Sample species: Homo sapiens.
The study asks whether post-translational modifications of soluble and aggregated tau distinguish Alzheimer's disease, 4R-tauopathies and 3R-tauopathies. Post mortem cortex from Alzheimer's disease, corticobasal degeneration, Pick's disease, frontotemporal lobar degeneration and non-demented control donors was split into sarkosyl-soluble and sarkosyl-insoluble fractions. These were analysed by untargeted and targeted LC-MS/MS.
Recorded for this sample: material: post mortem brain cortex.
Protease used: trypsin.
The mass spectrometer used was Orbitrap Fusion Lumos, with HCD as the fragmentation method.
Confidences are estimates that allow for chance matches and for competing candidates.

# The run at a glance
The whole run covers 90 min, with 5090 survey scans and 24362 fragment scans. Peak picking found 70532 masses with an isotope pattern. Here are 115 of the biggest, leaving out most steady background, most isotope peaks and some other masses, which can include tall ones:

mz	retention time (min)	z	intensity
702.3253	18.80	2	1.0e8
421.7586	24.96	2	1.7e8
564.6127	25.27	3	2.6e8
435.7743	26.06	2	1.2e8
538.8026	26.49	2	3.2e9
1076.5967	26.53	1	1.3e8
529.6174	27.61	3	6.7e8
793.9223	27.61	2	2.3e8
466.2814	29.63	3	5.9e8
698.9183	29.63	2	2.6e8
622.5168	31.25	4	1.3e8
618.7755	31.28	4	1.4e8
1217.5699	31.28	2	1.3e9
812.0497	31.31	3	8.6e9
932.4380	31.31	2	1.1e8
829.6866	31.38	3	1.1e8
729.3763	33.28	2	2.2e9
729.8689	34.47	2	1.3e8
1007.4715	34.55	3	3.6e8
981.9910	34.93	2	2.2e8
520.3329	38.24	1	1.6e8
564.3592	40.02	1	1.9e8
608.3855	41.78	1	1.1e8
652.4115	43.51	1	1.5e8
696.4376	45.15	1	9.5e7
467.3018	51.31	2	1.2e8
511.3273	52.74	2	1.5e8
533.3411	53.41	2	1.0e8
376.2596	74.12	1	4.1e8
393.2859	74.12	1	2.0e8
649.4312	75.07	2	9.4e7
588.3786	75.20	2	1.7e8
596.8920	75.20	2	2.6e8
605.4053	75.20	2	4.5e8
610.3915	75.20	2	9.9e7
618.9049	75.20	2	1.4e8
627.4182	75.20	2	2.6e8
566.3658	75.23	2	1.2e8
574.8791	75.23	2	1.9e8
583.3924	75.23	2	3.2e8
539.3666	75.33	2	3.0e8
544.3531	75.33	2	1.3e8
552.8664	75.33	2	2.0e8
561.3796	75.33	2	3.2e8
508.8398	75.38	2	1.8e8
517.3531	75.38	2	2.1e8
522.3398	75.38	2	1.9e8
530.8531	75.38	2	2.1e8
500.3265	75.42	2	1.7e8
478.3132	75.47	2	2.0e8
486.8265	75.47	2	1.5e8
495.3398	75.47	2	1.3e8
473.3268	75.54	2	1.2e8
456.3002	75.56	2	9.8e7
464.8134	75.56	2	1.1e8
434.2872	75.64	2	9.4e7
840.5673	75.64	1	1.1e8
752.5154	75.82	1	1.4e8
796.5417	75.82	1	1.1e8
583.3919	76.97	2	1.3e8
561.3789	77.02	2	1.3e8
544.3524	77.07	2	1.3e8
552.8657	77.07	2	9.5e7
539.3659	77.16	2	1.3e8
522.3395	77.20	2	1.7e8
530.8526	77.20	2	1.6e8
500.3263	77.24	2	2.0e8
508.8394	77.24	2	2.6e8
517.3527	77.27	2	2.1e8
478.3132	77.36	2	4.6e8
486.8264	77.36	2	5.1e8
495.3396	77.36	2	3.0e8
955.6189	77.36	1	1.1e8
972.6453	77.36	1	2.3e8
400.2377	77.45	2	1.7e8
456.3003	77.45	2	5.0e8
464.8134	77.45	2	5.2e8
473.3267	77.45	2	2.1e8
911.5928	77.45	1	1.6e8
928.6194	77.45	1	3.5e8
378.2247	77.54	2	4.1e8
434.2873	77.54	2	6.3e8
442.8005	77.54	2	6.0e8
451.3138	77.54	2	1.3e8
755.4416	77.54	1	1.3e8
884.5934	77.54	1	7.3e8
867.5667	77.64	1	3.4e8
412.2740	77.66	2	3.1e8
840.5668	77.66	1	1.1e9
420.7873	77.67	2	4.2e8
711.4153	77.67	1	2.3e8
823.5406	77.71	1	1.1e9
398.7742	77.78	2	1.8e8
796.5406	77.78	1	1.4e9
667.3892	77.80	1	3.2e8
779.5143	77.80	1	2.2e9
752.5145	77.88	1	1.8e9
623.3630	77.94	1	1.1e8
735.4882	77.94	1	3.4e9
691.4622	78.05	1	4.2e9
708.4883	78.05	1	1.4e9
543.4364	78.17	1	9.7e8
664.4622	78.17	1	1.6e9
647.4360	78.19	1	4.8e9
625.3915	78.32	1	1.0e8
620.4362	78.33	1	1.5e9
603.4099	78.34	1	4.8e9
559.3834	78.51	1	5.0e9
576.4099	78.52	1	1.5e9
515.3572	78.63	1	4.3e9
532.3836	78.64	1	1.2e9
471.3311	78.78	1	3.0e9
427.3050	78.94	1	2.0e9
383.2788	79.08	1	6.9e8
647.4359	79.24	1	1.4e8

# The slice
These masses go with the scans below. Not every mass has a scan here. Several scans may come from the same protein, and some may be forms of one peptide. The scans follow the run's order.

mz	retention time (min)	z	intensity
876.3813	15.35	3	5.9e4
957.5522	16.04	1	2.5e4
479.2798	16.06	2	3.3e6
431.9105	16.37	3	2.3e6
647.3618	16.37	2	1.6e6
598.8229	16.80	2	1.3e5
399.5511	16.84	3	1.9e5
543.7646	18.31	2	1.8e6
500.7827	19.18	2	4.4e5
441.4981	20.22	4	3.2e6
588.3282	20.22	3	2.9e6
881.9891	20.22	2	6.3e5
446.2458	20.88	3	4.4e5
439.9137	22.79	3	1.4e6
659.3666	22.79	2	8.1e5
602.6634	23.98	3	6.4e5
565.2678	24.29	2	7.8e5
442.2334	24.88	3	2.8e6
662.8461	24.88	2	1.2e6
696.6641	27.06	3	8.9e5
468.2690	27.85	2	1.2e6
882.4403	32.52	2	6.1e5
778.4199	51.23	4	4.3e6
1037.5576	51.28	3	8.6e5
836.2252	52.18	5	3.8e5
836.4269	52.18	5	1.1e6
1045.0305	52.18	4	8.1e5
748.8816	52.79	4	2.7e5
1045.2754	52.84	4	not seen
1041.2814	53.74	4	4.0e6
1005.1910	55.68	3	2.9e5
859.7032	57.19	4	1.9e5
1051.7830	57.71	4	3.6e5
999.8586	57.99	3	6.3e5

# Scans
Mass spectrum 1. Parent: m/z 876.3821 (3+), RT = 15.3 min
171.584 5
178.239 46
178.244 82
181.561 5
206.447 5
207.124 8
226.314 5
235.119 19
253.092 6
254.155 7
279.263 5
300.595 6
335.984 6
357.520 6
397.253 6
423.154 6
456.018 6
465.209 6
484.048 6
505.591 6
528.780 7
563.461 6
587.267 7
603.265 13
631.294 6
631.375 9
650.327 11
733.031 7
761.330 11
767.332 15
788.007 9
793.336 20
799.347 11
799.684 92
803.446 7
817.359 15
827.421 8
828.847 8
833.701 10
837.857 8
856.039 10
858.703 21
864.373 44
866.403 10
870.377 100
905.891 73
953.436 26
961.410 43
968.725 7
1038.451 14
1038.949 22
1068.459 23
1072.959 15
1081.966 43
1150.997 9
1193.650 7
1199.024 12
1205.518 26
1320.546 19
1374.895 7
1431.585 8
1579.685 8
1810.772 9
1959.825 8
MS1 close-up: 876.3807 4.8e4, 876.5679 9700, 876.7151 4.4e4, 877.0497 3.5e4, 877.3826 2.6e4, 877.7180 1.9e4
Assigned peaks: y6 at 650.327, y8 at 866.403, y9 at 953.436, y10 at 1068.459, y11 at 1205.518, y11(2+) at 603.265, y12 at 1320.546, y14(2+) at 793.336, y16 at 1810.772, y16(2+) at 905.891, y18(2+) at 1038.451, y19(2+) at 1081.966, y20(3+) at 767.332, y21(2+) at 1199.024, y21(3+) at 799.684, b4 at 465.209, b7 at 817.359, b14(2+) at 837.857, y13-NH3 at 1431.585, y17-NH3(2+) at 961.410, y19-H2O(2+) at 1072.959, b7-H2O at 799.347, b14-H2O(2+) at 828.847, precursor-H2O(3+) at 870.377, int. PH-CO at 207.124, int. PH at 235.119, int. DH at 253.092, int. PHSHQ at 587.267, y18(2+) M+1 at 1038.949
Proposed peptides:
- ETPHSHQPQHQDHDSSESGMLSR | secure

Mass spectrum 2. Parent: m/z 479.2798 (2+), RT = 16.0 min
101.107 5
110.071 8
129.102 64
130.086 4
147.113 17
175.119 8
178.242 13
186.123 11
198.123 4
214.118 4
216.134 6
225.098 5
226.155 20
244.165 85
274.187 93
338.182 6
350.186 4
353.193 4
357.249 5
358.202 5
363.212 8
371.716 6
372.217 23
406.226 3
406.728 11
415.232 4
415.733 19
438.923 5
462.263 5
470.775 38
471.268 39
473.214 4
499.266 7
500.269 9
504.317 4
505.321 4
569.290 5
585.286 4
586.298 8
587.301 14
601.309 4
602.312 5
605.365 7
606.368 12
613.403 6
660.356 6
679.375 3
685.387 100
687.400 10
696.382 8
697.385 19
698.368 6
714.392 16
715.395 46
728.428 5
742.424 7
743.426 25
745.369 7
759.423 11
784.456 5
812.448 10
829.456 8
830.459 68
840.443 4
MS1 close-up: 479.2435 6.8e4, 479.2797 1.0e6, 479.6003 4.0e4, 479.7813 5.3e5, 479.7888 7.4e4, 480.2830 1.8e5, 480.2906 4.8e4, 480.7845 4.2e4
Assigned peaks: y1 at 147.113, y2 at 244.165, y3 at 357.249, y4 at 504.317, y5 at 605.365, y6 at 742.424, y6(2+) at 371.716, y7 at 829.456, y7(2+) at 415.232, b2 at 216.134, b3 at 353.193, b5 at 601.309, b6 at 714.392, b7(2+) at 406.226, y1-H2O at 129.102, y1-NH3 at 130.086, y2-H2O at 226.155, b2-H2O at 198.123, b6-H2O at 696.382, a1 at 101.107, int. SHTF at 473.214, int. HTFL at 499.266, immonium H at 110.071
Proposed peptides:
- KSHTFLPK | secure

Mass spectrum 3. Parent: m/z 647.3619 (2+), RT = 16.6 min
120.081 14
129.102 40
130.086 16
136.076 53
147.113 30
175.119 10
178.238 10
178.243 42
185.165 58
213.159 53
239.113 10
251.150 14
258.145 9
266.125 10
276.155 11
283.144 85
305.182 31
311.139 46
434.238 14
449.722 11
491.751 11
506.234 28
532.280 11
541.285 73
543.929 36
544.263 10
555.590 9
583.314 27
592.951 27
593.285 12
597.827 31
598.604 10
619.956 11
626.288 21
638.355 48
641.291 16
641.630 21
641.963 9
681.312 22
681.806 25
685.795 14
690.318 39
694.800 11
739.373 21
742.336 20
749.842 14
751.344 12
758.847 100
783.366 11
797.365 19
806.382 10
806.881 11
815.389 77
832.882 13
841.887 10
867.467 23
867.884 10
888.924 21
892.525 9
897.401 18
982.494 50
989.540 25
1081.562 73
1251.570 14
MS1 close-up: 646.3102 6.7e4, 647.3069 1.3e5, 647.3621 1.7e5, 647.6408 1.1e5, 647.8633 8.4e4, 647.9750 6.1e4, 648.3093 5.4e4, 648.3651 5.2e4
Assigned peaks: y1 at 147.113, y3 at 305.182, y6 at 739.373, y7 at 867.467, y7(2+) at 434.238, y8 at 982.494, y8(2+) at 491.751, y9 at 1081.562, y9(2+) at 541.285, y10(2+) at 597.827, b2 at 213.159, b8 at 989.540, y1-H2O at 129.102, y1-NH3 at 130.086, y9-H2O(2+) at 532.280, a2 at 185.165, precursor-H2O(2+) at 638.355, immonium Y at 136.076
Proposed peptides:
- VIVDKYRDGTK | secure

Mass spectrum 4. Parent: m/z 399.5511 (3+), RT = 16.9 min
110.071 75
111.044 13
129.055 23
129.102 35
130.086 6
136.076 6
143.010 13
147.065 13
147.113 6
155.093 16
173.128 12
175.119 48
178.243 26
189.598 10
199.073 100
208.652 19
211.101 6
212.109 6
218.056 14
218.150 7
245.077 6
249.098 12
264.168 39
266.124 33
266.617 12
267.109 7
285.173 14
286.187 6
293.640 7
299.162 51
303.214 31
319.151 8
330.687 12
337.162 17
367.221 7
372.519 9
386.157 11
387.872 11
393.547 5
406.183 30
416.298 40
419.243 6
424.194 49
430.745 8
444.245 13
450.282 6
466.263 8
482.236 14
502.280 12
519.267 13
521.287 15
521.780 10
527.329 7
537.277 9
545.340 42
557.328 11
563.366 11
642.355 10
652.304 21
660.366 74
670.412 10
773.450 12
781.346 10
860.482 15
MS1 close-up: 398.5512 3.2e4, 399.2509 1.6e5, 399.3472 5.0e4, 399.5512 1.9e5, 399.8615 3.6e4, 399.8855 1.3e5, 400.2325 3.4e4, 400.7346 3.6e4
Assigned peaks: y1 at 175.119, y2 at 303.214, y3 at 416.298, y3(2+) at 208.652, y4 at 545.340, y5 at 660.366, y5(2+) at 330.687, y6 at 773.450, y7 at 860.482, y7(2+) at 430.745, y8(2+) at 466.263, b2 at 266.124, b3 at 337.162, b4 at 424.194, b5 at 537.277, b6 at 652.304, b7 at 781.346, y2-NH3 at 286.187, y4-H2O at 527.329, y4-H2O(2+) at 264.168, y5-H2O at 642.355, y9-H2O(2+) at 521.287, y9-NH3(2+) at 521.780, b2-NH3 at 249.098, b3-H2O at 319.151, b4-H2O at 406.183, b5-H2O at 519.267, precursor-H2O(3+) at 393.547, int. N(deam)E at 245.077, immonium H at 110.071
Proposed peptides:
- HQASIN(deam)ELKR | secure

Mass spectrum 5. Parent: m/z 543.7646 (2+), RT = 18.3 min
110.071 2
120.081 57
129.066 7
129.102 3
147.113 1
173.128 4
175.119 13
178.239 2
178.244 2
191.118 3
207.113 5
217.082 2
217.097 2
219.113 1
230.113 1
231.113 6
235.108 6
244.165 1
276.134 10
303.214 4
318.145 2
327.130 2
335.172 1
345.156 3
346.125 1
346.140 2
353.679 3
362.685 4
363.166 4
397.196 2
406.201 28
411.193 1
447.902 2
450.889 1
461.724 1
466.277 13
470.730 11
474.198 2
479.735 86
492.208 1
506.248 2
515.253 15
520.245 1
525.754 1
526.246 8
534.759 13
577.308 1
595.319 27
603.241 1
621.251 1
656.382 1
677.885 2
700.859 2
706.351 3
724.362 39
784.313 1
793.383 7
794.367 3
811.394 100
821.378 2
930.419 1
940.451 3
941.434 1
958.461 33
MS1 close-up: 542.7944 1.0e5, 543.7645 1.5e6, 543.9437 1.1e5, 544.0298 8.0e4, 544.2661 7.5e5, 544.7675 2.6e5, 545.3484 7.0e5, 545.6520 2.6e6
Assigned peaks: y1 at 175.119, y2 at 303.214, y3 at 466.277, y4 at 595.319, y5 at 724.362, y5(2+) at 362.685, y6 at 811.394, y6(2+) at 406.201, y7 at 958.461, y7(2+) at 479.735, y8(2+) at 515.253, b2 at 129.066, b3 at 276.134, b4 at 363.166, b5 at 492.208, b6 at 621.251, b7 at 784.313, y4-H2O at 577.308, y5-H2O at 706.351, y5-H2O(2+) at 353.679, y6-H2O at 793.383, y6-NH3 at 794.367, y6-H2O(2+) at 397.196, y7-H2O at 940.451, y7-NH3 at 941.434, y7-H2O(2+) at 470.730, y8-H2O(2+) at 506.248, b4-H2O at 345.156, b5-H2O at 474.198, b6-H2O at 603.241, a4 at 335.172, precursor-H2O(2+) at 534.759, int. AF-CO at 191.118, int. FS-CO at 207.113, int. SE at 217.082, int. FS-H2O at 217.097, int. AF at 219.113, int. FS at 235.108, int. SEE at 346.125, immonium F at 120.081
Proposed peptides:
- GAFSEEYKR | secure

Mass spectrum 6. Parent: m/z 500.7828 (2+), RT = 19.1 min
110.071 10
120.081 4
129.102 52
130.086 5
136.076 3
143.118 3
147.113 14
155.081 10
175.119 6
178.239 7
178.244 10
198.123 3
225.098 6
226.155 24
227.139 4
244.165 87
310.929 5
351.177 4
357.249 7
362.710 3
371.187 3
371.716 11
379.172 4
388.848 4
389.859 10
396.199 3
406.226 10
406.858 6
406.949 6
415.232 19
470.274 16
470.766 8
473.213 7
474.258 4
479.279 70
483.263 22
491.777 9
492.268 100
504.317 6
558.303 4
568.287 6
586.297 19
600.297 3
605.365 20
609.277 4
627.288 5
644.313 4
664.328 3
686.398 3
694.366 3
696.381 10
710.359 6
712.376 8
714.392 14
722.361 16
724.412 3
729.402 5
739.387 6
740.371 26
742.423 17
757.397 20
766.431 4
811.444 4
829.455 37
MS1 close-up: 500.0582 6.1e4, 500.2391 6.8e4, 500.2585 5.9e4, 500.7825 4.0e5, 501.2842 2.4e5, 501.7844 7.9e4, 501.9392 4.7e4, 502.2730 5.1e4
Against scan 2, the neutral mass is about 43.01 Da heavier. The peaks in common include that scan's y2, y3, y4, y5, y6, y6(2+), y7 and y7(2+). Moved by the same mass: scan 2's b3 to 396.199, b5 to 644.313, b6 to 757.397.
Assigned peaks: y1 at 147.113, y2 at 244.165, y3 at 357.249, y4 at 504.317, y5 at 605.365, y6 at 742.423, y6(2+) at 371.716, y7 at 829.455, y7(2+) at 415.232, b3 at 396.199, b5 at 644.313, b6 at 757.397, y1-H2O at 129.102, y1-NH3 at 130.086, y2-H2O at 226.155, y2-NH3 at 227.139, y6-H2O at 724.412, y6-H2O(2+) at 362.710, y7-H2O at 811.444, y7-H2O(2+) at 406.226, b3-NH3 at 379.172, b5-NH3 at 627.288, b6-H2O at 739.387, b6-NH3 at 740.371, a6 at 729.402, precursor-H2O(2+) at 491.777, precursor-NH3(2+) at 492.268, int. SH at 225.098, int. SHTF at 473.213, immonium H at 110.071, immonium F at 120.081
Proposed peptides:
- (carb)-KSHTFLPK | probable
- K(carb)SHTFLPK | outside chance

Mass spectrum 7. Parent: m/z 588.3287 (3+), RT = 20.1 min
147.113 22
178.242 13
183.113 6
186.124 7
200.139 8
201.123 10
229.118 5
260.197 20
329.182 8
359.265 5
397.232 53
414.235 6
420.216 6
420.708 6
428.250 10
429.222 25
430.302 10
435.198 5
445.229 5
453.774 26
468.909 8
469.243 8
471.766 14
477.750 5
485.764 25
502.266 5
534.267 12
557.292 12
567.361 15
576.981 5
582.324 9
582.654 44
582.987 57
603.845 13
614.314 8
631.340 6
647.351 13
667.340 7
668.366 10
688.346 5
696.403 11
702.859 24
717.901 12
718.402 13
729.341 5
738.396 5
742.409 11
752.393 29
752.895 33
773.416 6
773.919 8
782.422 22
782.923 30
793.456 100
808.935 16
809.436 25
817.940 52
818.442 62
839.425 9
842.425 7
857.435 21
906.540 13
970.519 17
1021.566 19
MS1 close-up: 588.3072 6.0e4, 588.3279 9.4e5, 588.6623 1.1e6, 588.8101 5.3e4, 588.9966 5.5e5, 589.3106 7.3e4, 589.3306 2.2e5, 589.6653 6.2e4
Assigned peaks: y1 at 147.113, y2 at 260.197, y3 at 359.265, y4 at 430.302, y5 at 567.361, y6 at 696.403, y7 at 793.456, y7(2+) at 397.232, y8 at 906.540, y8(2+) at 453.774, y9 at 1021.566, y11(2+) at 603.845, y12(2+) at 668.366, y13(2+) at 717.901, y14(2+) at 782.422, y15(2+) at 817.940, b2 at 200.139, b3 at 329.182, b4 at 428.250, b5 at 557.292, b6 at 614.314, b7 at 742.409, b8 at 857.435, b8(2+) at 429.222, b9 at 970.519, b9(2+) at 485.764, b12(2+) at 667.340, b13(2+) at 702.859, b14(2+) at 752.393, b15(2+) at 808.935, y14-H2O(2+) at 773.416, b2-NH3 at 183.113, b8-H2O at 839.425, b8-H2O(2+) at 420.216, b8-NH3(2+) at 420.708, precursor-H2O(3+) at 582.324, precursor-NH3(3+) at 582.654, int. GK at 186.124, int. EV-CO at 201.123, int. EV at 229.118, int. VEGK at 414.235, int. PEHA at 435.198, int. PEHAV at 534.267, int. PEHAVL at 647.351, precursor-NH3(3+) M+1 at 582.987, y13(2+) M+1 at 718.402, b14(2+) M+1 at 752.895, y14-H2O(2+) M+1 at 773.919, y14(2+) M+1 at 782.923, b15(2+) M+1 at 809.436, y15(2+) M+1 at 818.442
Proposed peptides:
- KAEVEGKDLPEHAVLK | secure

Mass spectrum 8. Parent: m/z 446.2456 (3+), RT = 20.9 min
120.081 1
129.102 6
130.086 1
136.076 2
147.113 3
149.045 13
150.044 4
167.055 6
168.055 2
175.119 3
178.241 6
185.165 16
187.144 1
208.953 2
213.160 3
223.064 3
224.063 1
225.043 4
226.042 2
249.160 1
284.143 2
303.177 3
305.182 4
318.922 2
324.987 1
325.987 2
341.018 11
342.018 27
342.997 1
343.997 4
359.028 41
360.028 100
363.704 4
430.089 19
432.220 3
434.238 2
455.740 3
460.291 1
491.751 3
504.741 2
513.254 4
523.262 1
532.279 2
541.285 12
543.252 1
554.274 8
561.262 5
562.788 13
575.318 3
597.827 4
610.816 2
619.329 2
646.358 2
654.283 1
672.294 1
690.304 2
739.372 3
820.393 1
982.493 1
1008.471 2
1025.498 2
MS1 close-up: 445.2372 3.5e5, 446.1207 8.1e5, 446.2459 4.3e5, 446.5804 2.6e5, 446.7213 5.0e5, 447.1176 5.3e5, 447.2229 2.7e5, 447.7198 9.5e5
Against scan 3, the neutral mass is about 43.01 Da heavier. The peaks in common include scan 3's b2, y1, y3 and y6. Moved by the same mass, divided by the ion's charge: scan 3's y7(2+) to 455.740, y8 to 1025.498, y8(2+) to 513.254, y9(2+) to 562.788, y10(2+) to 619.329.
Assigned peaks: y1 at 147.113, y3 at 305.182, y6 at 739.372, y7(2+) at 455.740, y8 at 1025.498, y8(2+) at 513.254, y9(2+) at 562.788, y10(2+) at 619.329, b2 at 213.160, y1-H2O at 129.102, y1-NH3 at 130.086, y8-NH3 at 1008.471, y8-NH3(2+) at 504.741, y9-NH3(2+) at 554.274, y10-NH3(2+) at 610.816, a2 at 185.165, immonium Y at 136.076
Proposed peptides:
- VIVDK(carb)YRDGTK | favoured
- (carb)-VIVDKYRDGTK | outside chance

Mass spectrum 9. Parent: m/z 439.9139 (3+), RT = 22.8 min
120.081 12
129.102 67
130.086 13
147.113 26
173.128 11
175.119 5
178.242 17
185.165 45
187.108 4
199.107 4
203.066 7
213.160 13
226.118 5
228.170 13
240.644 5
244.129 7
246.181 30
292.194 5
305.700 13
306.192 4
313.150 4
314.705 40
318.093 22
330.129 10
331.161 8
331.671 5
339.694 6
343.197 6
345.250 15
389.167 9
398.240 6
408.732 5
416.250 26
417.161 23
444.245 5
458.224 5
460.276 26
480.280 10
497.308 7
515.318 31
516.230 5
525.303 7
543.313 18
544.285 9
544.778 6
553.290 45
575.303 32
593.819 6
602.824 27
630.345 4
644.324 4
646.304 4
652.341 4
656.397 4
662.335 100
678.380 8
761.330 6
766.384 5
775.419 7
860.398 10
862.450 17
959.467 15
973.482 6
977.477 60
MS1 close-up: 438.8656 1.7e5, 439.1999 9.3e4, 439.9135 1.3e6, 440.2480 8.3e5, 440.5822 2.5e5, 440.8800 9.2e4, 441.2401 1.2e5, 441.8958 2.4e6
Assigned peaks: y1 at 147.113, y2 at 246.181, y3 at 345.250, y3(2+) at 173.128, y4 at 460.276, y5 at 575.303, y6 at 662.335, y6(2+) at 331.671, y7 at 775.419, y8 at 862.450, y9 at 977.477, y10(2+) at 553.290, y11(2+) at 602.824, b2 at 213.160, b5 at 543.313, b6 at 656.397, b9 at 973.482, y1-H2O at 129.102, y1-NH3 at 130.086, y2-H2O at 228.170, y6-H2O at 644.324, y9-H2O at 959.467, y10-H2O(2+) at 544.285, y10-NH3(2+) at 544.778, y11-H2O(2+) at 593.819, b5-H2O at 525.303, a2 at 185.165, a5 at 515.318, int. DS at 203.066, int. KD at 244.129, int. KDS-H2O at 313.150, int. SDD at 318.093, int. DDV at 330.129, int. KDS at 331.161, int. VKD at 343.197, int. SDDV at 417.161, int. KDSL at 444.245
Proposed peptides:
- IVKDSLSDDVVK | secure

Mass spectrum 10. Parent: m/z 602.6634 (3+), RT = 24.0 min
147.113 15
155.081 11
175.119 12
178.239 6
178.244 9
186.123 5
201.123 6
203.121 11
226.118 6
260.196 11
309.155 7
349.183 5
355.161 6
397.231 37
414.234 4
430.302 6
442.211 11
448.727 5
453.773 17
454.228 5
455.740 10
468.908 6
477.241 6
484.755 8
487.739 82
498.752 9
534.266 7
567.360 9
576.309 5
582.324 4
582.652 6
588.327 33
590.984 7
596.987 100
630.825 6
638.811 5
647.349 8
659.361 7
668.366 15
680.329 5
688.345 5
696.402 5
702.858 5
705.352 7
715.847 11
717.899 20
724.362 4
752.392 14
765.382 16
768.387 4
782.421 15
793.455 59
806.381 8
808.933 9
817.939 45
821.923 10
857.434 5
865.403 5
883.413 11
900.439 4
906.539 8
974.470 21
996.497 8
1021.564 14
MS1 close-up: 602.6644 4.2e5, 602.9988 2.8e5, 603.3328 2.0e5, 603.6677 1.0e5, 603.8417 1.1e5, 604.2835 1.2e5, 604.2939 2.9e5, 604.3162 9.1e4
Against scan 7, this peptide measures about 43.00 Da heavier. Shared peaks include that scan's y7(2+), y8, y8(2+), y9, y12(2+), y13(2+), y14(2+) and y15(2+). Moved by the same mass, divided by the ion's charge: scan 7's b8 to 900.439, b13(2+) to 724.362.
Assigned peaks: y1 at 147.113, y2 at 260.196, y4 at 430.302, y5 at 567.360, y6 at 696.402, y7 at 793.455, y7(2+) at 397.231, y8 at 906.539, y8(2+) at 453.773, y9 at 1021.564, y12(2+) at 668.366, y13(2+) at 717.899, y14(2+) at 782.421, y15(2+) at 817.939, b8 at 900.439, b13(2+) at 724.362, y12-H2O(2+) at 659.361, y15-H2O(2+) at 808.933, b2-NH3 at 226.118, b3-NH3 at 355.161, b4-NH3 at 454.228, b7-NH3 at 768.387, b8-NH3 at 883.413, b8-NH3(2+) at 442.211, b9-NH3 at 996.497, b9-NH3(2+) at 498.752, b12-NH3(2+) at 680.329, b13-NH3(2+) at 715.847, b14-NH3(2+) at 765.382, b15-NH3(2+) at 821.923, precursor-NH3(3+) at 596.987, int. GK at 186.123, int. VEGK at 414.234, int. LPEH at 477.241, int. PEHAV at 534.266, int. PEHAVL at 647.349
Proposed peptides:
- (carb)-KAEVEGKDLPEHAVLK | probable

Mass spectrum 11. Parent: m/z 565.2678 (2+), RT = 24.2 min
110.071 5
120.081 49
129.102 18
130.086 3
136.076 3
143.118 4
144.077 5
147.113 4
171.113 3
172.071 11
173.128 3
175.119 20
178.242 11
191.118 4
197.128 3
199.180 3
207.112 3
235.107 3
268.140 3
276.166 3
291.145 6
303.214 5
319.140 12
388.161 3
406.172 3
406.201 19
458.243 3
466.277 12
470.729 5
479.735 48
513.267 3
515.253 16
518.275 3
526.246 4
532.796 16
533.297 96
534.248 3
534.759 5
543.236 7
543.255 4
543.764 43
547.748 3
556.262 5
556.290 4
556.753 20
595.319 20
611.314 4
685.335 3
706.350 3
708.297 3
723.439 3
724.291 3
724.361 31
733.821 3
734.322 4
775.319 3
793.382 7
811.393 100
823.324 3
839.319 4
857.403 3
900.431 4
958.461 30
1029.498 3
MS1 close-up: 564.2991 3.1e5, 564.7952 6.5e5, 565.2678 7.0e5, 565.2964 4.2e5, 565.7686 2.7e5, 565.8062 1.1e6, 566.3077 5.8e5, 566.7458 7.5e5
Against scan 5, this peptide measures about 43.01 Da heavier. Recurring here: that scan's y3, y4, y5, y6, y6(2+), y7, y7(2+) and y8(2+). Moved by the same mass: scan 5's b2 to 172.071, b3 to 319.140, b4 to 406.172.
Assigned peaks: y1 at 175.119, y2 at 303.214, y3 at 466.277, y4 at 595.319, y5 at 724.361, y6 at 811.393, y6(2+) at 406.201, y7 at 958.461, y7(2+) at 479.735, y8 at 1029.498, y8(2+) at 515.253, b2 at 172.071, b3 at 319.140, b4 at 406.172, y5-H2O at 706.350, y6-H2O at 793.382, y7-H2O(2+) at 470.729, b4-H2O at 388.161, a2 at 144.077, a3 at 291.145, precursor-H2O(2+) at 556.262, precursor-NH3(2+) at 556.753, int. FS-CO at 207.112, int. FS at 235.107, immonium F at 120.081, immonium Y at 136.076
Proposed peptides:
- (carb)-GAFSEEYKR | probable

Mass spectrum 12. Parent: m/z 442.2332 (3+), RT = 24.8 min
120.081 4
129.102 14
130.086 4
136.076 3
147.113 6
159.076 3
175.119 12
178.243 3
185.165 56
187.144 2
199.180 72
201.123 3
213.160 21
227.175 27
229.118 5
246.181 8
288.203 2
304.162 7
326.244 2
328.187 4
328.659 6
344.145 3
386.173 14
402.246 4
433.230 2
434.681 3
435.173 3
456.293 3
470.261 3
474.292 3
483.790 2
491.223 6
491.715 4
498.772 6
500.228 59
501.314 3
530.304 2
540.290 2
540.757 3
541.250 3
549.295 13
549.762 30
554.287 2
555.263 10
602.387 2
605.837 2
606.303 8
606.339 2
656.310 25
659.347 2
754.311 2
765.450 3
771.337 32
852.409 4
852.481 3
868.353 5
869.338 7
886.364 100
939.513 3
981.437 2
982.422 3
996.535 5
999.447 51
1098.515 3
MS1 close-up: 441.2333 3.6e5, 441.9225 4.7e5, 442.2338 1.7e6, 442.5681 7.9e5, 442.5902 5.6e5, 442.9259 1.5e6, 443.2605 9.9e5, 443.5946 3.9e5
Assigned peaks: y1 at 175.119, y2 at 304.162, y4 at 555.263, y5 at 656.310, y5(2+) at 328.659, y6 at 771.337, y6(2+) at 386.173, y7 at 886.364, y8 at 999.447, y8(2+) at 500.228, y9 at 1098.515, y9(2+) at 549.762, y10(2+) at 606.303, b2 at 227.175, b3 at 326.244, y6-NH3 at 754.311, y7-H2O at 868.353, y7-NH3 at 869.338, y7-H2O(2+) at 434.681, y7-NH3(2+) at 435.173, y8-H2O at 981.437, y8-NH3 at 982.422, y8-H2O(2+) at 491.223, y8-NH3(2+) at 491.715, y9-H2O(2+) at 540.757, y9-NH3(2+) at 541.250, a2 at 199.180, int. LV-CO at 185.165, int. LD-CO at 201.123, int. LV at 213.160, int. LD at 229.118, int. VLD at 328.187, int. LDD at 344.145
Proposed peptides:
- ILVLDDTNHER | secure
Likely interfering peptide: LLTGSSYKVEVK, 3+, precursor 441.92. Ions: y1 at 147.113, y2 at 246.181, y4 at 474.292, y5 at 602.387, y6 at 765.450, y7 at 852.481, y8 at 939.513, y9 at 996.535

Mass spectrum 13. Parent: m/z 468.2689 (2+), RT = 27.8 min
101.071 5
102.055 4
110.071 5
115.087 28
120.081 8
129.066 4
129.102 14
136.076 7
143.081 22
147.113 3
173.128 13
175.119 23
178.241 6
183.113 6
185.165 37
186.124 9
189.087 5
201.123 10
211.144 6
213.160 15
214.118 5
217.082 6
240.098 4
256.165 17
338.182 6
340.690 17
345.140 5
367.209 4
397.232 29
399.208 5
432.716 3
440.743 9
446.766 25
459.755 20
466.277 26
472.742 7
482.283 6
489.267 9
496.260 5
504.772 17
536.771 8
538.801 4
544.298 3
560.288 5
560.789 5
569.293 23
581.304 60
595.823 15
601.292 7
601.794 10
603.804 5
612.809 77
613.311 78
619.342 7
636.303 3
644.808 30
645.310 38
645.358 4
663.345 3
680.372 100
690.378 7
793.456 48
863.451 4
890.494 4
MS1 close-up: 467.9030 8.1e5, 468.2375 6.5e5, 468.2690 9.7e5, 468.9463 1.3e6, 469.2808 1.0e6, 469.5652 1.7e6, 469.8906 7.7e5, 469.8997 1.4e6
Assigned peaks: y1 at 175.119, y2 at 338.182, y3 at 466.277, y4 at 581.304, y5 at 680.372, y5(2+) at 340.690, y6 at 793.456, y6(2+) at 397.232, b1 at 143.081, b2 at 256.165, y5-NH3 at 663.345, a1 at 115.087, precursor-NH3(2+) at 459.755, int. IV-CO at 185.165, int. IV at 213.160, immonium Y at 136.076
Proposed peptides:
- (carb)-VIVDKYR | favoured

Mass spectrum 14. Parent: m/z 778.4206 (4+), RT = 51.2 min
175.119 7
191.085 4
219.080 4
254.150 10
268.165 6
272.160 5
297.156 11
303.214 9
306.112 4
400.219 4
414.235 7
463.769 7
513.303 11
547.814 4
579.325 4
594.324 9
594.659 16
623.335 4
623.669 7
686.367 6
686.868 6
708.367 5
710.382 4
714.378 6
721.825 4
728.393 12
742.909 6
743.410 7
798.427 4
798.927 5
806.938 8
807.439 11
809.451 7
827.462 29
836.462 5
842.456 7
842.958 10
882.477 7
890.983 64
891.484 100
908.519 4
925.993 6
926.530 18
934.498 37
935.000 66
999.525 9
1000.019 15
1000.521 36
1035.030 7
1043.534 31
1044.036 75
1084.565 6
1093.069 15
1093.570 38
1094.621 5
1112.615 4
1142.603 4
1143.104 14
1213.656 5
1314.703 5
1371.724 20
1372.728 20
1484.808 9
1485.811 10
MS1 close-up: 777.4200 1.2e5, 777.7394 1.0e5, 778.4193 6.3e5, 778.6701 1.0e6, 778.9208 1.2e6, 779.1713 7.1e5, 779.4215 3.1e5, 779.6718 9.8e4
Assigned peaks: y1 at 175.119, y2 at 303.214, y4 at 579.325, y5 at 708.367, y6 at 836.462, y7 at 999.525, y9 at 1213.656, y10 at 1314.703, y11 at 1371.724, y11(2+) at 686.367, y12 at 1484.808, y12(2+) at 742.909, y13(2+) at 806.938, y14(2+) at 842.456, y15(2+) at 890.983, y15(3+) at 594.324, y16(2+) at 934.498, y16(3+) at 623.335, y17(2+) at 1000.019, y18(2+) at 1043.534, y19(2+) at 1093.069, y20(2+) at 1142.603, b3 at 272.160, b5 at 513.303, b8 at 728.393, b9 at 827.462, b10 at 926.530, y13-NH3(2+) at 798.427, y15-NH3(2+) at 882.477, y16-NH3(2+) at 925.993, y18-NH3(2+) at 1035.030, y19-NH3(2+) at 1084.565, b3-H2O at 254.150, b8-H2O at 710.382, b9-H2O at 809.451, b10-H2O at 908.519, b12-H2O at 1094.621, int. SM-CO at 191.085, int. SM at 219.080, int. PAQ at 297.156, int. SMS at 306.112, int. SALQ at 400.219, y15(3+) M+1 at 594.659, y16(3+) M+1 at 623.669, y11(2+) M+1 at 686.868, y12(2+) M+1 at 743.410, y13-NH3(2+) M+1 at 798.927, y13(2+) M+1 at 807.439, y14(2+) M+1 at 842.958, y15(2+) M+1 at 891.484, y16(2+) M+1 at 935.000, y18(2+) M+1 at 1044.036, y19(2+) M+1 at 1093.570, y11 M+1 at 1372.728, y12 M+1 at 1485.811
Proposed peptides:
- ISALQSAGVVVSMSPAQLGTTIYKEFEKR | secure

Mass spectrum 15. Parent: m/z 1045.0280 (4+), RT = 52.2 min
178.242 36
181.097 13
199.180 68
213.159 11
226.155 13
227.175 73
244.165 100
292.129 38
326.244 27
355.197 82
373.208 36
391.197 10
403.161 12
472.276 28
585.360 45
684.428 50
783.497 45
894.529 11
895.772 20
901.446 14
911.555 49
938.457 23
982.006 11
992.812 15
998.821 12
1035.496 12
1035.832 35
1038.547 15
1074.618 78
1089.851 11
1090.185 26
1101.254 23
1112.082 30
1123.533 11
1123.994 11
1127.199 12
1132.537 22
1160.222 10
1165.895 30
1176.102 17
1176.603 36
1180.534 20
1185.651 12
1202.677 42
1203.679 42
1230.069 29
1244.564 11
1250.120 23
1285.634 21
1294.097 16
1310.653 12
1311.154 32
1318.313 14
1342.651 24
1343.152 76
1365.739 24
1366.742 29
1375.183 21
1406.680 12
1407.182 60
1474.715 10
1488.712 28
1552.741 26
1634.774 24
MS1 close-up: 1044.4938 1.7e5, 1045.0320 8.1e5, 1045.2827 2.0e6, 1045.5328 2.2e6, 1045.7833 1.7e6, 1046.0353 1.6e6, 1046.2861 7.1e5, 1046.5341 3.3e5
Assigned peaks: y2 at 244.165, y3 at 373.208, y4 at 472.276, y5 at 585.360, y6 at 684.428, y7 at 783.497, y8 at 911.555, y9 at 1074.618, y10 at 1202.677, y11 at 1365.739, b2 at 227.175, b3 at 326.244, b19(2+) at 1176.102, b22(2+) at 1342.651, b23(2+) at 1406.680, y2-H2O at 226.155, y3-H2O at 355.197, y8-NH3 at 894.529, y10-NH3 at 1185.651, a2 at 199.180, int. LV at 213.159, int. QY at 292.129, int. YQV at 391.197, b19(2+) M+1 at 1176.603, y10 M+1 at 1203.679, y11 M+1 at 1366.742
Proposed peptides:
- ILVLDDTNHERERLEQLFEM(ox)ADQYQYQVVLVEPK | probable

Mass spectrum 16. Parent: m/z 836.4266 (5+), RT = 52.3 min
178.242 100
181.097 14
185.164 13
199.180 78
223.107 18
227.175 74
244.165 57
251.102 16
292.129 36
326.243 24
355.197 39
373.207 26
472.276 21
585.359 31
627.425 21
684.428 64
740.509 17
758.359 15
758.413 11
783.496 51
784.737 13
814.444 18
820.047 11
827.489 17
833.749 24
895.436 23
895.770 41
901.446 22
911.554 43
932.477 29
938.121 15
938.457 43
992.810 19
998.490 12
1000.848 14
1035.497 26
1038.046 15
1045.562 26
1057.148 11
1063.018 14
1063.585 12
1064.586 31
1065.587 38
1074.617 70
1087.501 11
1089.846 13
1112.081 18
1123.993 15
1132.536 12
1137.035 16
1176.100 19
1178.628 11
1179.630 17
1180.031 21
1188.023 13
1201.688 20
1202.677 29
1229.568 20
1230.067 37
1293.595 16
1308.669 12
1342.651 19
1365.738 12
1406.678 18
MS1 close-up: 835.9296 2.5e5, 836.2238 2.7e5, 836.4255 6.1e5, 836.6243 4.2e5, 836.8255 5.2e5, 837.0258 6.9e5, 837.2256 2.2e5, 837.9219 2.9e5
Assigned peaks: y2 at 244.165, y3 at 373.207, y4 at 472.276, y5 at 585.359, y6 at 684.428, y7 at 783.496, y8 at 911.554, y9 at 1074.617, y10 at 1202.677, y11 at 1365.738, b2 at 227.175, b3 at 326.243, b17(2+) at 1038.046, b19(2+) at 1176.100, b22(2+) at 1342.651, b22(3+) at 895.436, b23(2+) at 1406.678, b23(3+) at 938.121, y3-H2O at 355.197, a2 at 199.180, int. QY at 292.129, b22(3+) M+1 at 895.770, b23(3+) M+1 at 938.457
Proposed peptides:
- ILVLDDTNHERERLEQLFEM(ox)ADQYQYQVVLVEPK as its M+1 isotope | probable

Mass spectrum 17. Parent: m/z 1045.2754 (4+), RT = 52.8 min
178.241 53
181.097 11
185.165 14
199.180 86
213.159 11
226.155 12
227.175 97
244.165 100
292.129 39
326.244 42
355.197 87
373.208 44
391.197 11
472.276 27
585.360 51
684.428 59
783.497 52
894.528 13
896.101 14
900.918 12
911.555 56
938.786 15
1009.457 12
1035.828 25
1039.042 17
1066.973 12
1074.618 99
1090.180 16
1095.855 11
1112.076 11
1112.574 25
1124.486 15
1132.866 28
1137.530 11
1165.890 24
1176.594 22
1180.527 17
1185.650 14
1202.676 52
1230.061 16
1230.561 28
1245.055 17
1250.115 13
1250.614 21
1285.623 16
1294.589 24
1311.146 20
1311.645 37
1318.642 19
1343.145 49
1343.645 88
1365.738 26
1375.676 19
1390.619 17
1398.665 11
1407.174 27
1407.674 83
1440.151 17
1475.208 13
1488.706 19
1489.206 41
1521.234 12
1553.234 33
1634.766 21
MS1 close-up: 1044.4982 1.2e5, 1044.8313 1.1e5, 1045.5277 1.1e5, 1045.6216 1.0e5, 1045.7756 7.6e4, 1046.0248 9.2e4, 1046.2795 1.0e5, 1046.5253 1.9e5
Compared with scan 15, the neutral mass is about 0.99 Da heavier. The peaks in common include scan 15's y4, y5, y6, y7, y8, y9, y10 and y11. Shifted by that mass, divided by the ion's charge: scan 15's b19(2+) to 1176.594, b22(2+) to 1343.145, b23(2+) to 1407.174.
Assigned peaks: y2 at 244.165, y3 at 373.208, y4 at 472.276, y5 at 585.360, y6 at 684.428, y7 at 783.497, y8 at 911.555, y9 at 1074.618, y10 at 1202.676, y11 at 1365.738, b2 at 227.175, b3 at 326.244, b18(2+) at 1112.076, b19(2+) at 1176.594, b20(2+) at 1250.115, b21(2+) at 1285.623, b22(2+) at 1343.145, b23(2+) at 1407.174, b24(2+) at 1488.706, y2-H2O at 226.155, y3-H2O at 355.197, y8-NH3 at 894.528, y10-NH3 at 1185.650, b23-NH3(2+) at 1398.665, a2 at 199.180, int. LV-CO at 185.165, int. LV at 213.159, int. QY at 292.129, int. YQV at 391.197, b18(2+) M+1 at 1112.574, b20(2+) M+1 at 1250.614, b22(2+) M+1 at 1343.645, b23(2+) M+1 at 1407.674, b24(2+) M+1 at 1489.206
Proposed peptides:
- ILVLDDTNHER(cit)ERLEQLFEM(ox)ADQYQYQVVLVEPK | uncertain
- ILVLDDTNHERER(cit)LEQLFEM(ox)ADQYQYQVVLVEPK | outside chance
- ILVLDDTN(deam)HERERLEQLFEM(ox)ADQYQYQVVLVEPK | outside chance

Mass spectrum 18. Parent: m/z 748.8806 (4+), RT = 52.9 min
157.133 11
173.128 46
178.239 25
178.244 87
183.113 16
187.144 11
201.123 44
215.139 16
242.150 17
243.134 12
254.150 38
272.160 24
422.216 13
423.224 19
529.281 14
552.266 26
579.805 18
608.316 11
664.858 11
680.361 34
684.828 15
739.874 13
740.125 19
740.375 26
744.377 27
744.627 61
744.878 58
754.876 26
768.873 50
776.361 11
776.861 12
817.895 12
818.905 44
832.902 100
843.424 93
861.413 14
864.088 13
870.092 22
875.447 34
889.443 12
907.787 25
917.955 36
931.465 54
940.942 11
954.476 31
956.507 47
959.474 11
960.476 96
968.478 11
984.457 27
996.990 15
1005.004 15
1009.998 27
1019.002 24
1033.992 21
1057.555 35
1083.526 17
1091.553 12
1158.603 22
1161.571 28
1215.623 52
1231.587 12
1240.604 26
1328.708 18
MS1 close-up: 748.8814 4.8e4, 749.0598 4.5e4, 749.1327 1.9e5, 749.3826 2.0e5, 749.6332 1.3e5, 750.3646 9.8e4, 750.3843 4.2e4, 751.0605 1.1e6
Assigned peaks: no ion series assigned
Proposed peptides: unassigned

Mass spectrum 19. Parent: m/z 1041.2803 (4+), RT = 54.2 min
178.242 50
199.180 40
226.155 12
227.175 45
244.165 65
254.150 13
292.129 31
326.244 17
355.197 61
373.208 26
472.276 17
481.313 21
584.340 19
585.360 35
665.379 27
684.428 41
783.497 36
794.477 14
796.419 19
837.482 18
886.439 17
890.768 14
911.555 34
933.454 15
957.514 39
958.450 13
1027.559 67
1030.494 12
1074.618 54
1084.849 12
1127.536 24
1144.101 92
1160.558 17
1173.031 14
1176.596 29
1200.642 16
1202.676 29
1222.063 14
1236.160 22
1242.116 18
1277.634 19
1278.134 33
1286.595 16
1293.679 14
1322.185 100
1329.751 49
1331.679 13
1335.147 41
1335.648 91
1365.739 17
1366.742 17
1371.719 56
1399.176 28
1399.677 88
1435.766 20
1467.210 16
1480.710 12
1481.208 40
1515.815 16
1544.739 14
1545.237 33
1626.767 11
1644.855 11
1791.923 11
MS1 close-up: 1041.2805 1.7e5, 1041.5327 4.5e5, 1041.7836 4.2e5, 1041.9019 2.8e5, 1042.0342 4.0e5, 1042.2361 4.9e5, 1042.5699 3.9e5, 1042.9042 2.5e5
Assigned peaks: y2 at 244.165, y3 at 373.208, y4 at 472.276, y5 at 585.360, y6 at 684.428, y7 at 783.497, y8 at 911.555, y9 at 1074.618, y10 at 1202.676, y11 at 1365.739, b2 at 227.175, b3 at 326.244, b19(2+) at 1176.596, b20(2+) at 1242.116, b21(2+) at 1277.634, b22(2+) at 1335.147, b23(2+) at 1399.176, b24(2+) at 1480.710, b25(2+) at 1544.739, y2-H2O at 226.155, y3-H2O at 355.197, a2 at 199.180, b21(2+) M+1 at 1278.134, b22(2+) M+1 at 1335.648, y11 M+1 at 1366.742, b23(2+) M+1 at 1399.677, b24(2+) M+1 at 1481.208, b25(2+) M+1 at 1545.237
Proposed peptides:
- ILVLDDTNHER(cit)ERLEQLFEMADQYQYQVVLVEPK | outside chance
- ILVLDDTN(deam)HERERLEQLFEMADQYQYQVVLVEPK | outside chance
- ILVLDDTNHERERLEQ(deam)LFEMADQYQYQVVLVEPK | outside chance
- ILVLDDTNHERER(cit)LEQLFEMADQYQYQVVLVEPK | outside chance

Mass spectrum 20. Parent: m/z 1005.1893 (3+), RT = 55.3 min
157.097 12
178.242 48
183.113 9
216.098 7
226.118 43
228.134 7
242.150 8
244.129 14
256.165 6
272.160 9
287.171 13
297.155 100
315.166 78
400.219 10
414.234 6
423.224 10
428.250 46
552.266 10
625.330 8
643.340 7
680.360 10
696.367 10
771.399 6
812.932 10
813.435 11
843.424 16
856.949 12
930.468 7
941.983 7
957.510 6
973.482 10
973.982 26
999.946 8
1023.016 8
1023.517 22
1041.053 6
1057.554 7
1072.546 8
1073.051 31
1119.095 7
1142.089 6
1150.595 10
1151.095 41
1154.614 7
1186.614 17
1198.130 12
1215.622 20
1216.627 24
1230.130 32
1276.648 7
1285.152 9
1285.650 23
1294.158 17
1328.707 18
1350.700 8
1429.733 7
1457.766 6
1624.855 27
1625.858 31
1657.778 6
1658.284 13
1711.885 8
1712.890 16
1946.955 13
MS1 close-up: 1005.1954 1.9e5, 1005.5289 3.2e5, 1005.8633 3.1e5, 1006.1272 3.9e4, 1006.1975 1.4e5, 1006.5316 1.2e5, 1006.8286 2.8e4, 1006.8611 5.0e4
Assigned peaks: y3 at 423.224, y4 at 552.266, y5 at 680.360, y6 at 843.424, y8 at 1057.554, y10 at 1215.622, y11 at 1328.707, y14 at 1624.855, y14(2+) at 812.932, y15 at 1711.885, y17(2+) at 973.482, y18(2+) at 1023.016, y19(2+) at 1072.546, y21(2+) at 1150.595, b1 at 157.097, b2 at 244.129, b3 at 315.166, b4 at 428.250, b6 at 643.340, b8 at 771.399, y21-NH3(2+) at 1142.089, y24-NH3(2+) at 1285.152, b2-H2O at 226.118, b3-H2O at 297.155, b6-H2O at 625.330, b7-H2O at 696.367, b13-NH3 at 1285.650, a3 at 287.171, int. QS at 216.098, int. AGV at 228.134, int. LQ at 242.150, int. GVV at 256.165, int. SAL at 272.160, int. SALQ at 400.219, y14(2+) M+1 at 813.435, y10 M+1 at 1216.627, y14 M+1 at 1625.858, y15 M+1 at 1712.890
Proposed peptides:
- (carb)-ISALQSAGVVVSM(ox)SPAQLGTTIYKEFEK | probable

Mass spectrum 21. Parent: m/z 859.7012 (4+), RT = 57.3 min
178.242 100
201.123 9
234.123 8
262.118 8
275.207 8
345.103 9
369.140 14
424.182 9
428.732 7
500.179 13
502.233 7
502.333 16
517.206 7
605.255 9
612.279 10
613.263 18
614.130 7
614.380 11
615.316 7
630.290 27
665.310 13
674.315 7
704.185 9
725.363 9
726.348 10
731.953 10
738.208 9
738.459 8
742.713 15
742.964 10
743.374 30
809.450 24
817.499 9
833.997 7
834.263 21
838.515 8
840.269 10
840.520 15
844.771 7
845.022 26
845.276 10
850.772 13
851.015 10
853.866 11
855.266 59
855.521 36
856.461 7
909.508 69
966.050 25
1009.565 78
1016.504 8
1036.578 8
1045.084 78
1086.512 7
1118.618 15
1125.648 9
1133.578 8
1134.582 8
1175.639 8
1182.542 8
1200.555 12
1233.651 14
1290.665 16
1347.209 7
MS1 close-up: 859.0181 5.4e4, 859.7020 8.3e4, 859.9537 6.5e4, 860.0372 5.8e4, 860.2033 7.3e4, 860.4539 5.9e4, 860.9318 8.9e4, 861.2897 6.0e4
Assigned peaks: y2 at 275.207, y4 at 502.333, y14(2+) at 809.450, y16(2+) at 909.508, y17(2+) at 966.050, y18(2+) at 1009.565, y19(2+) at 1045.084, y20(2+) at 1118.618, y21(2+) at 1175.639, y23(2+) at 1290.665, y24(2+) at 1347.209, b5 at 517.206, b6 at 630.290, b7 at 743.374, b8 at 856.461, b10 at 1086.512, b11 at 1200.555, y19-NH3(2+) at 1036.578, b4-NH3 at 369.140, b5-NH3 at 500.179, b6-H2O at 612.279, b6-NH3 at 613.263, b7-H2O at 725.363, b7-NH3 at 726.348, b11-H2O at 1182.542, int. SI at 201.123, int. NF-CO at 234.123, int. NF at 262.118, int. DDN at 345.103
Proposed peptides:
- QAADMILLDDNFASIVTGVEEGRLIFDNLKK | probable

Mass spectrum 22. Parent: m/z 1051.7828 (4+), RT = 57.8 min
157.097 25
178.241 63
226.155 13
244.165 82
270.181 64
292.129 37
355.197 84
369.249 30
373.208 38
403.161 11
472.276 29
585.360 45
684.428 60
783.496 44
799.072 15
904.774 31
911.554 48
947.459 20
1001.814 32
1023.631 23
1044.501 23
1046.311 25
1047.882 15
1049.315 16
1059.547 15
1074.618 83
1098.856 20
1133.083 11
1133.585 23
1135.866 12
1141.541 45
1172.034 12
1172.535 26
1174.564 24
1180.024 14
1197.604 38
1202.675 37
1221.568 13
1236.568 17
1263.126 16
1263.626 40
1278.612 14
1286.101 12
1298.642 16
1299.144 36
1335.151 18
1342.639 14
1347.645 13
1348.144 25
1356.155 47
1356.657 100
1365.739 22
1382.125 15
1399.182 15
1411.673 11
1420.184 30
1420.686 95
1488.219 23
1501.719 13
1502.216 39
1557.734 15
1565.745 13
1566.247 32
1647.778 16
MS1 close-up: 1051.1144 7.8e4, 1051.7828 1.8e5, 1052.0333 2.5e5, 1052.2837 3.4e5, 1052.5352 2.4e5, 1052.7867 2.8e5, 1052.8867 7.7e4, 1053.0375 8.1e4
Assigned peaks: no ion series assigned
Proposed peptides: no reliable match

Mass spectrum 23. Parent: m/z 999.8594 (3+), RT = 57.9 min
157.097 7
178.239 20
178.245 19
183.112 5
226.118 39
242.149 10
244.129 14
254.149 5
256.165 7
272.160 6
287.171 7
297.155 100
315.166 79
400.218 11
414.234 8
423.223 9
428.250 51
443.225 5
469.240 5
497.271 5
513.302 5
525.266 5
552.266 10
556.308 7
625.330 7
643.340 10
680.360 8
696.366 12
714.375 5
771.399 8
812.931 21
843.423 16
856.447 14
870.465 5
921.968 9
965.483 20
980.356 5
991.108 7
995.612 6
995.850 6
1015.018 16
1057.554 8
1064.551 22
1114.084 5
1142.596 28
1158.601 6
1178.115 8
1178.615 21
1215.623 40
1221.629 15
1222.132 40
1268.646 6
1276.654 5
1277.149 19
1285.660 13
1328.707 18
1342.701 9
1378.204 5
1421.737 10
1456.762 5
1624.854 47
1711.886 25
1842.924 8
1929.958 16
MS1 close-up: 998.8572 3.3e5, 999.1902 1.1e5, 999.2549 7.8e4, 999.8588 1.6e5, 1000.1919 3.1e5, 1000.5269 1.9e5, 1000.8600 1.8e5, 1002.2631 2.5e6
Compared with scan 20, this peptide measures about 15.99 Da lighter. Shared peaks include scan 20's y5, y6, y8, y10, y11, y14, y14(2+) and y15. Moved by the same mass, divided by the ion's charge: that scan's y17(2+) to 965.483, y18(2+) to 1015.018, y19(2+) to 1064.551, y21(2+) to 1142.596.
Assigned peaks: y3 at 423.223, y4 at 552.266, y5 at 680.360, y6 at 843.423, y8 at 1057.554, y9 at 1158.601, y10 at 1215.623, y11 at 1328.707, y12 at 1456.762, y14 at 1624.854, y14(2+) at 812.931, y15 at 1711.886, y15(2+) at 856.447, y16 at 1842.924, y16(2+) at 921.968, y17 at 1929.958, y17(2+) at 965.483, y18(2+) at 1015.018, y19(2+) at 1064.551, y20(2+) at 1114.084, y21(2+) at 1142.596, y22(2+) at 1178.115, y23(2+) at 1221.629, y24(2+) at 1285.660, b1 at 157.097, b2 at 244.129, b3 at 315.166, b4 at 428.250, b5 at 556.308, b6 at 643.340, b7 at 714.375, b8 at 771.399, b9 at 870.465, y24-H2O(2+) at 1276.654, y24-NH3(2+) at 1277.149, b2-H2O at 226.118, b3-H2O at 297.155, b6-H2O at 625.330, b7-H2O at 696.366, a3 at 287.171, int. LQ at 242.149, int. SAL-H2O at 254.149, int. GVV at 256.165, int. SAL at 272.160, int. SALQ at 400.218, y22(2+) M+1 at 1178.615, y23(2+) M+1 at 1222.132
Proposed peptides:
- (carb)-ISALQSAGVVVSMSPAQLGTTIYKEFEK | probable

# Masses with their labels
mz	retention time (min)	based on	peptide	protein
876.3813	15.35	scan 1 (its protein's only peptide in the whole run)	ETPHSHQPQHQDHDSSESGMLSR	GLS2 (rests on one peptide)
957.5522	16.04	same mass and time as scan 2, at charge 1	KSHTFLPK	CNP
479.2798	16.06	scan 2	KSHTFLPK	CNP
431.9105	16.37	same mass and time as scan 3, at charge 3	VIVDKYRDGTK	CNP
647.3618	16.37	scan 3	VIVDKYRDGTK	CNP
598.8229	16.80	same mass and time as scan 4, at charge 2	HQASIN(deam)ELKR	EPB41L1
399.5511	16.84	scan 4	HQASIN(deam)ELKR	EPB41L1
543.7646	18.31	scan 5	GAFSEEYKR	CNP
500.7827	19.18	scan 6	(carb)-KSHTFLPK (site uncertain)	CNP
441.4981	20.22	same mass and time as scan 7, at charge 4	KAEVEGKDLPEHAVLK	HNRNPU
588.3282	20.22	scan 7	KAEVEGKDLPEHAVLK	HNRNPU
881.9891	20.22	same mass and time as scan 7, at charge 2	KAEVEGKDLPEHAVLK	HNRNPU
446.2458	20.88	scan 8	VIVDK(carb)YRDGTK (site uncertain)	CNP
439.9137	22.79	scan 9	IVKDSLSDDVVK	HSDL2
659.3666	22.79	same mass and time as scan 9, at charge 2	IVKDSLSDDVVK	HSDL2
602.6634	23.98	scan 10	(carb)-KAEVEGKDLPEHAVLK	HNRNPU
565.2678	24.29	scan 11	(carb)-GAFSEEYKR	CNP
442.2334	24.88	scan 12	ILVLDDTNHER	CNP
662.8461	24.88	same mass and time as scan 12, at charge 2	ILVLDDTNHER	CNP
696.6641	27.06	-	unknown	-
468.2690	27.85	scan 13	(carb)-VIVDKYR (uncertain)	CNP, if the peptide is right
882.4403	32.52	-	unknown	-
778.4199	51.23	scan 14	ISALQSAGVVVSMSPAQLGTTIYKEFEKR	SUCLG1
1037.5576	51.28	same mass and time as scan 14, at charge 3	ISALQSAGVVVSMSPAQLGTTIYKEFEKR	SUCLG1
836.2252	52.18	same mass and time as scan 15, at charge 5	ILVLDDTNHERERLEQLFEM(ox)ADQYQYQVVLVEPK	CNP
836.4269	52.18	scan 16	ILVLDDTNHERERLEQLFEM(ox)ADQYQYQVVLVEPK as its M+1 isotope	CNP
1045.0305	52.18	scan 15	ILVLDDTNHERERLEQLFEM(ox)ADQYQYQVVLVEPK	CNP
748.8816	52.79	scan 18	unknown	-
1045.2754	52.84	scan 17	ILVLDDTNHER(cit)ERLEQLFEM(ox)ADQYQYQVVLVEPK (site uncertain)	CNP
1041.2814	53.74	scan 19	ILVLDDTNHER(cit)ERLEQLFEMADQYQYQVVLVEPK (site uncertain)	CNP
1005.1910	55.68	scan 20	(carb)-ISALQSAGVVVSM(ox)SPAQLGTTIYKEFEK	SUCLG1
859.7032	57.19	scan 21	QAADMILLDDNFASIVTGVEEGRLIFDNLKK	ATP1A1 (or a close relative)
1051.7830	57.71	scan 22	unknown	-
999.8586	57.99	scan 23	(carb)-ISALQSAGVVVSMSPAQLGTTIYKEFEK	SUCLG1

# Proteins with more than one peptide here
- Scans 2, 3, 5, 6, 8, 11, 12, 15, 16, 17 and 19: 5 peptides of 2',3'-cyclic-nucleotide 3'-phosphodiesterase (CNP, P09543). These scans cover residues 8-15, 69-79, 94-102 and 118-151 of its 421 residues. Scan 13 may belong here too.
- Scans 14, 20 and 23: 2 peptides of Succinate--CoA ligase [ADP/GDP-forming] subunit alpha, mitochondrial (SUCLG1, P53597). These scans cover residues 315-343 of its 346 residues.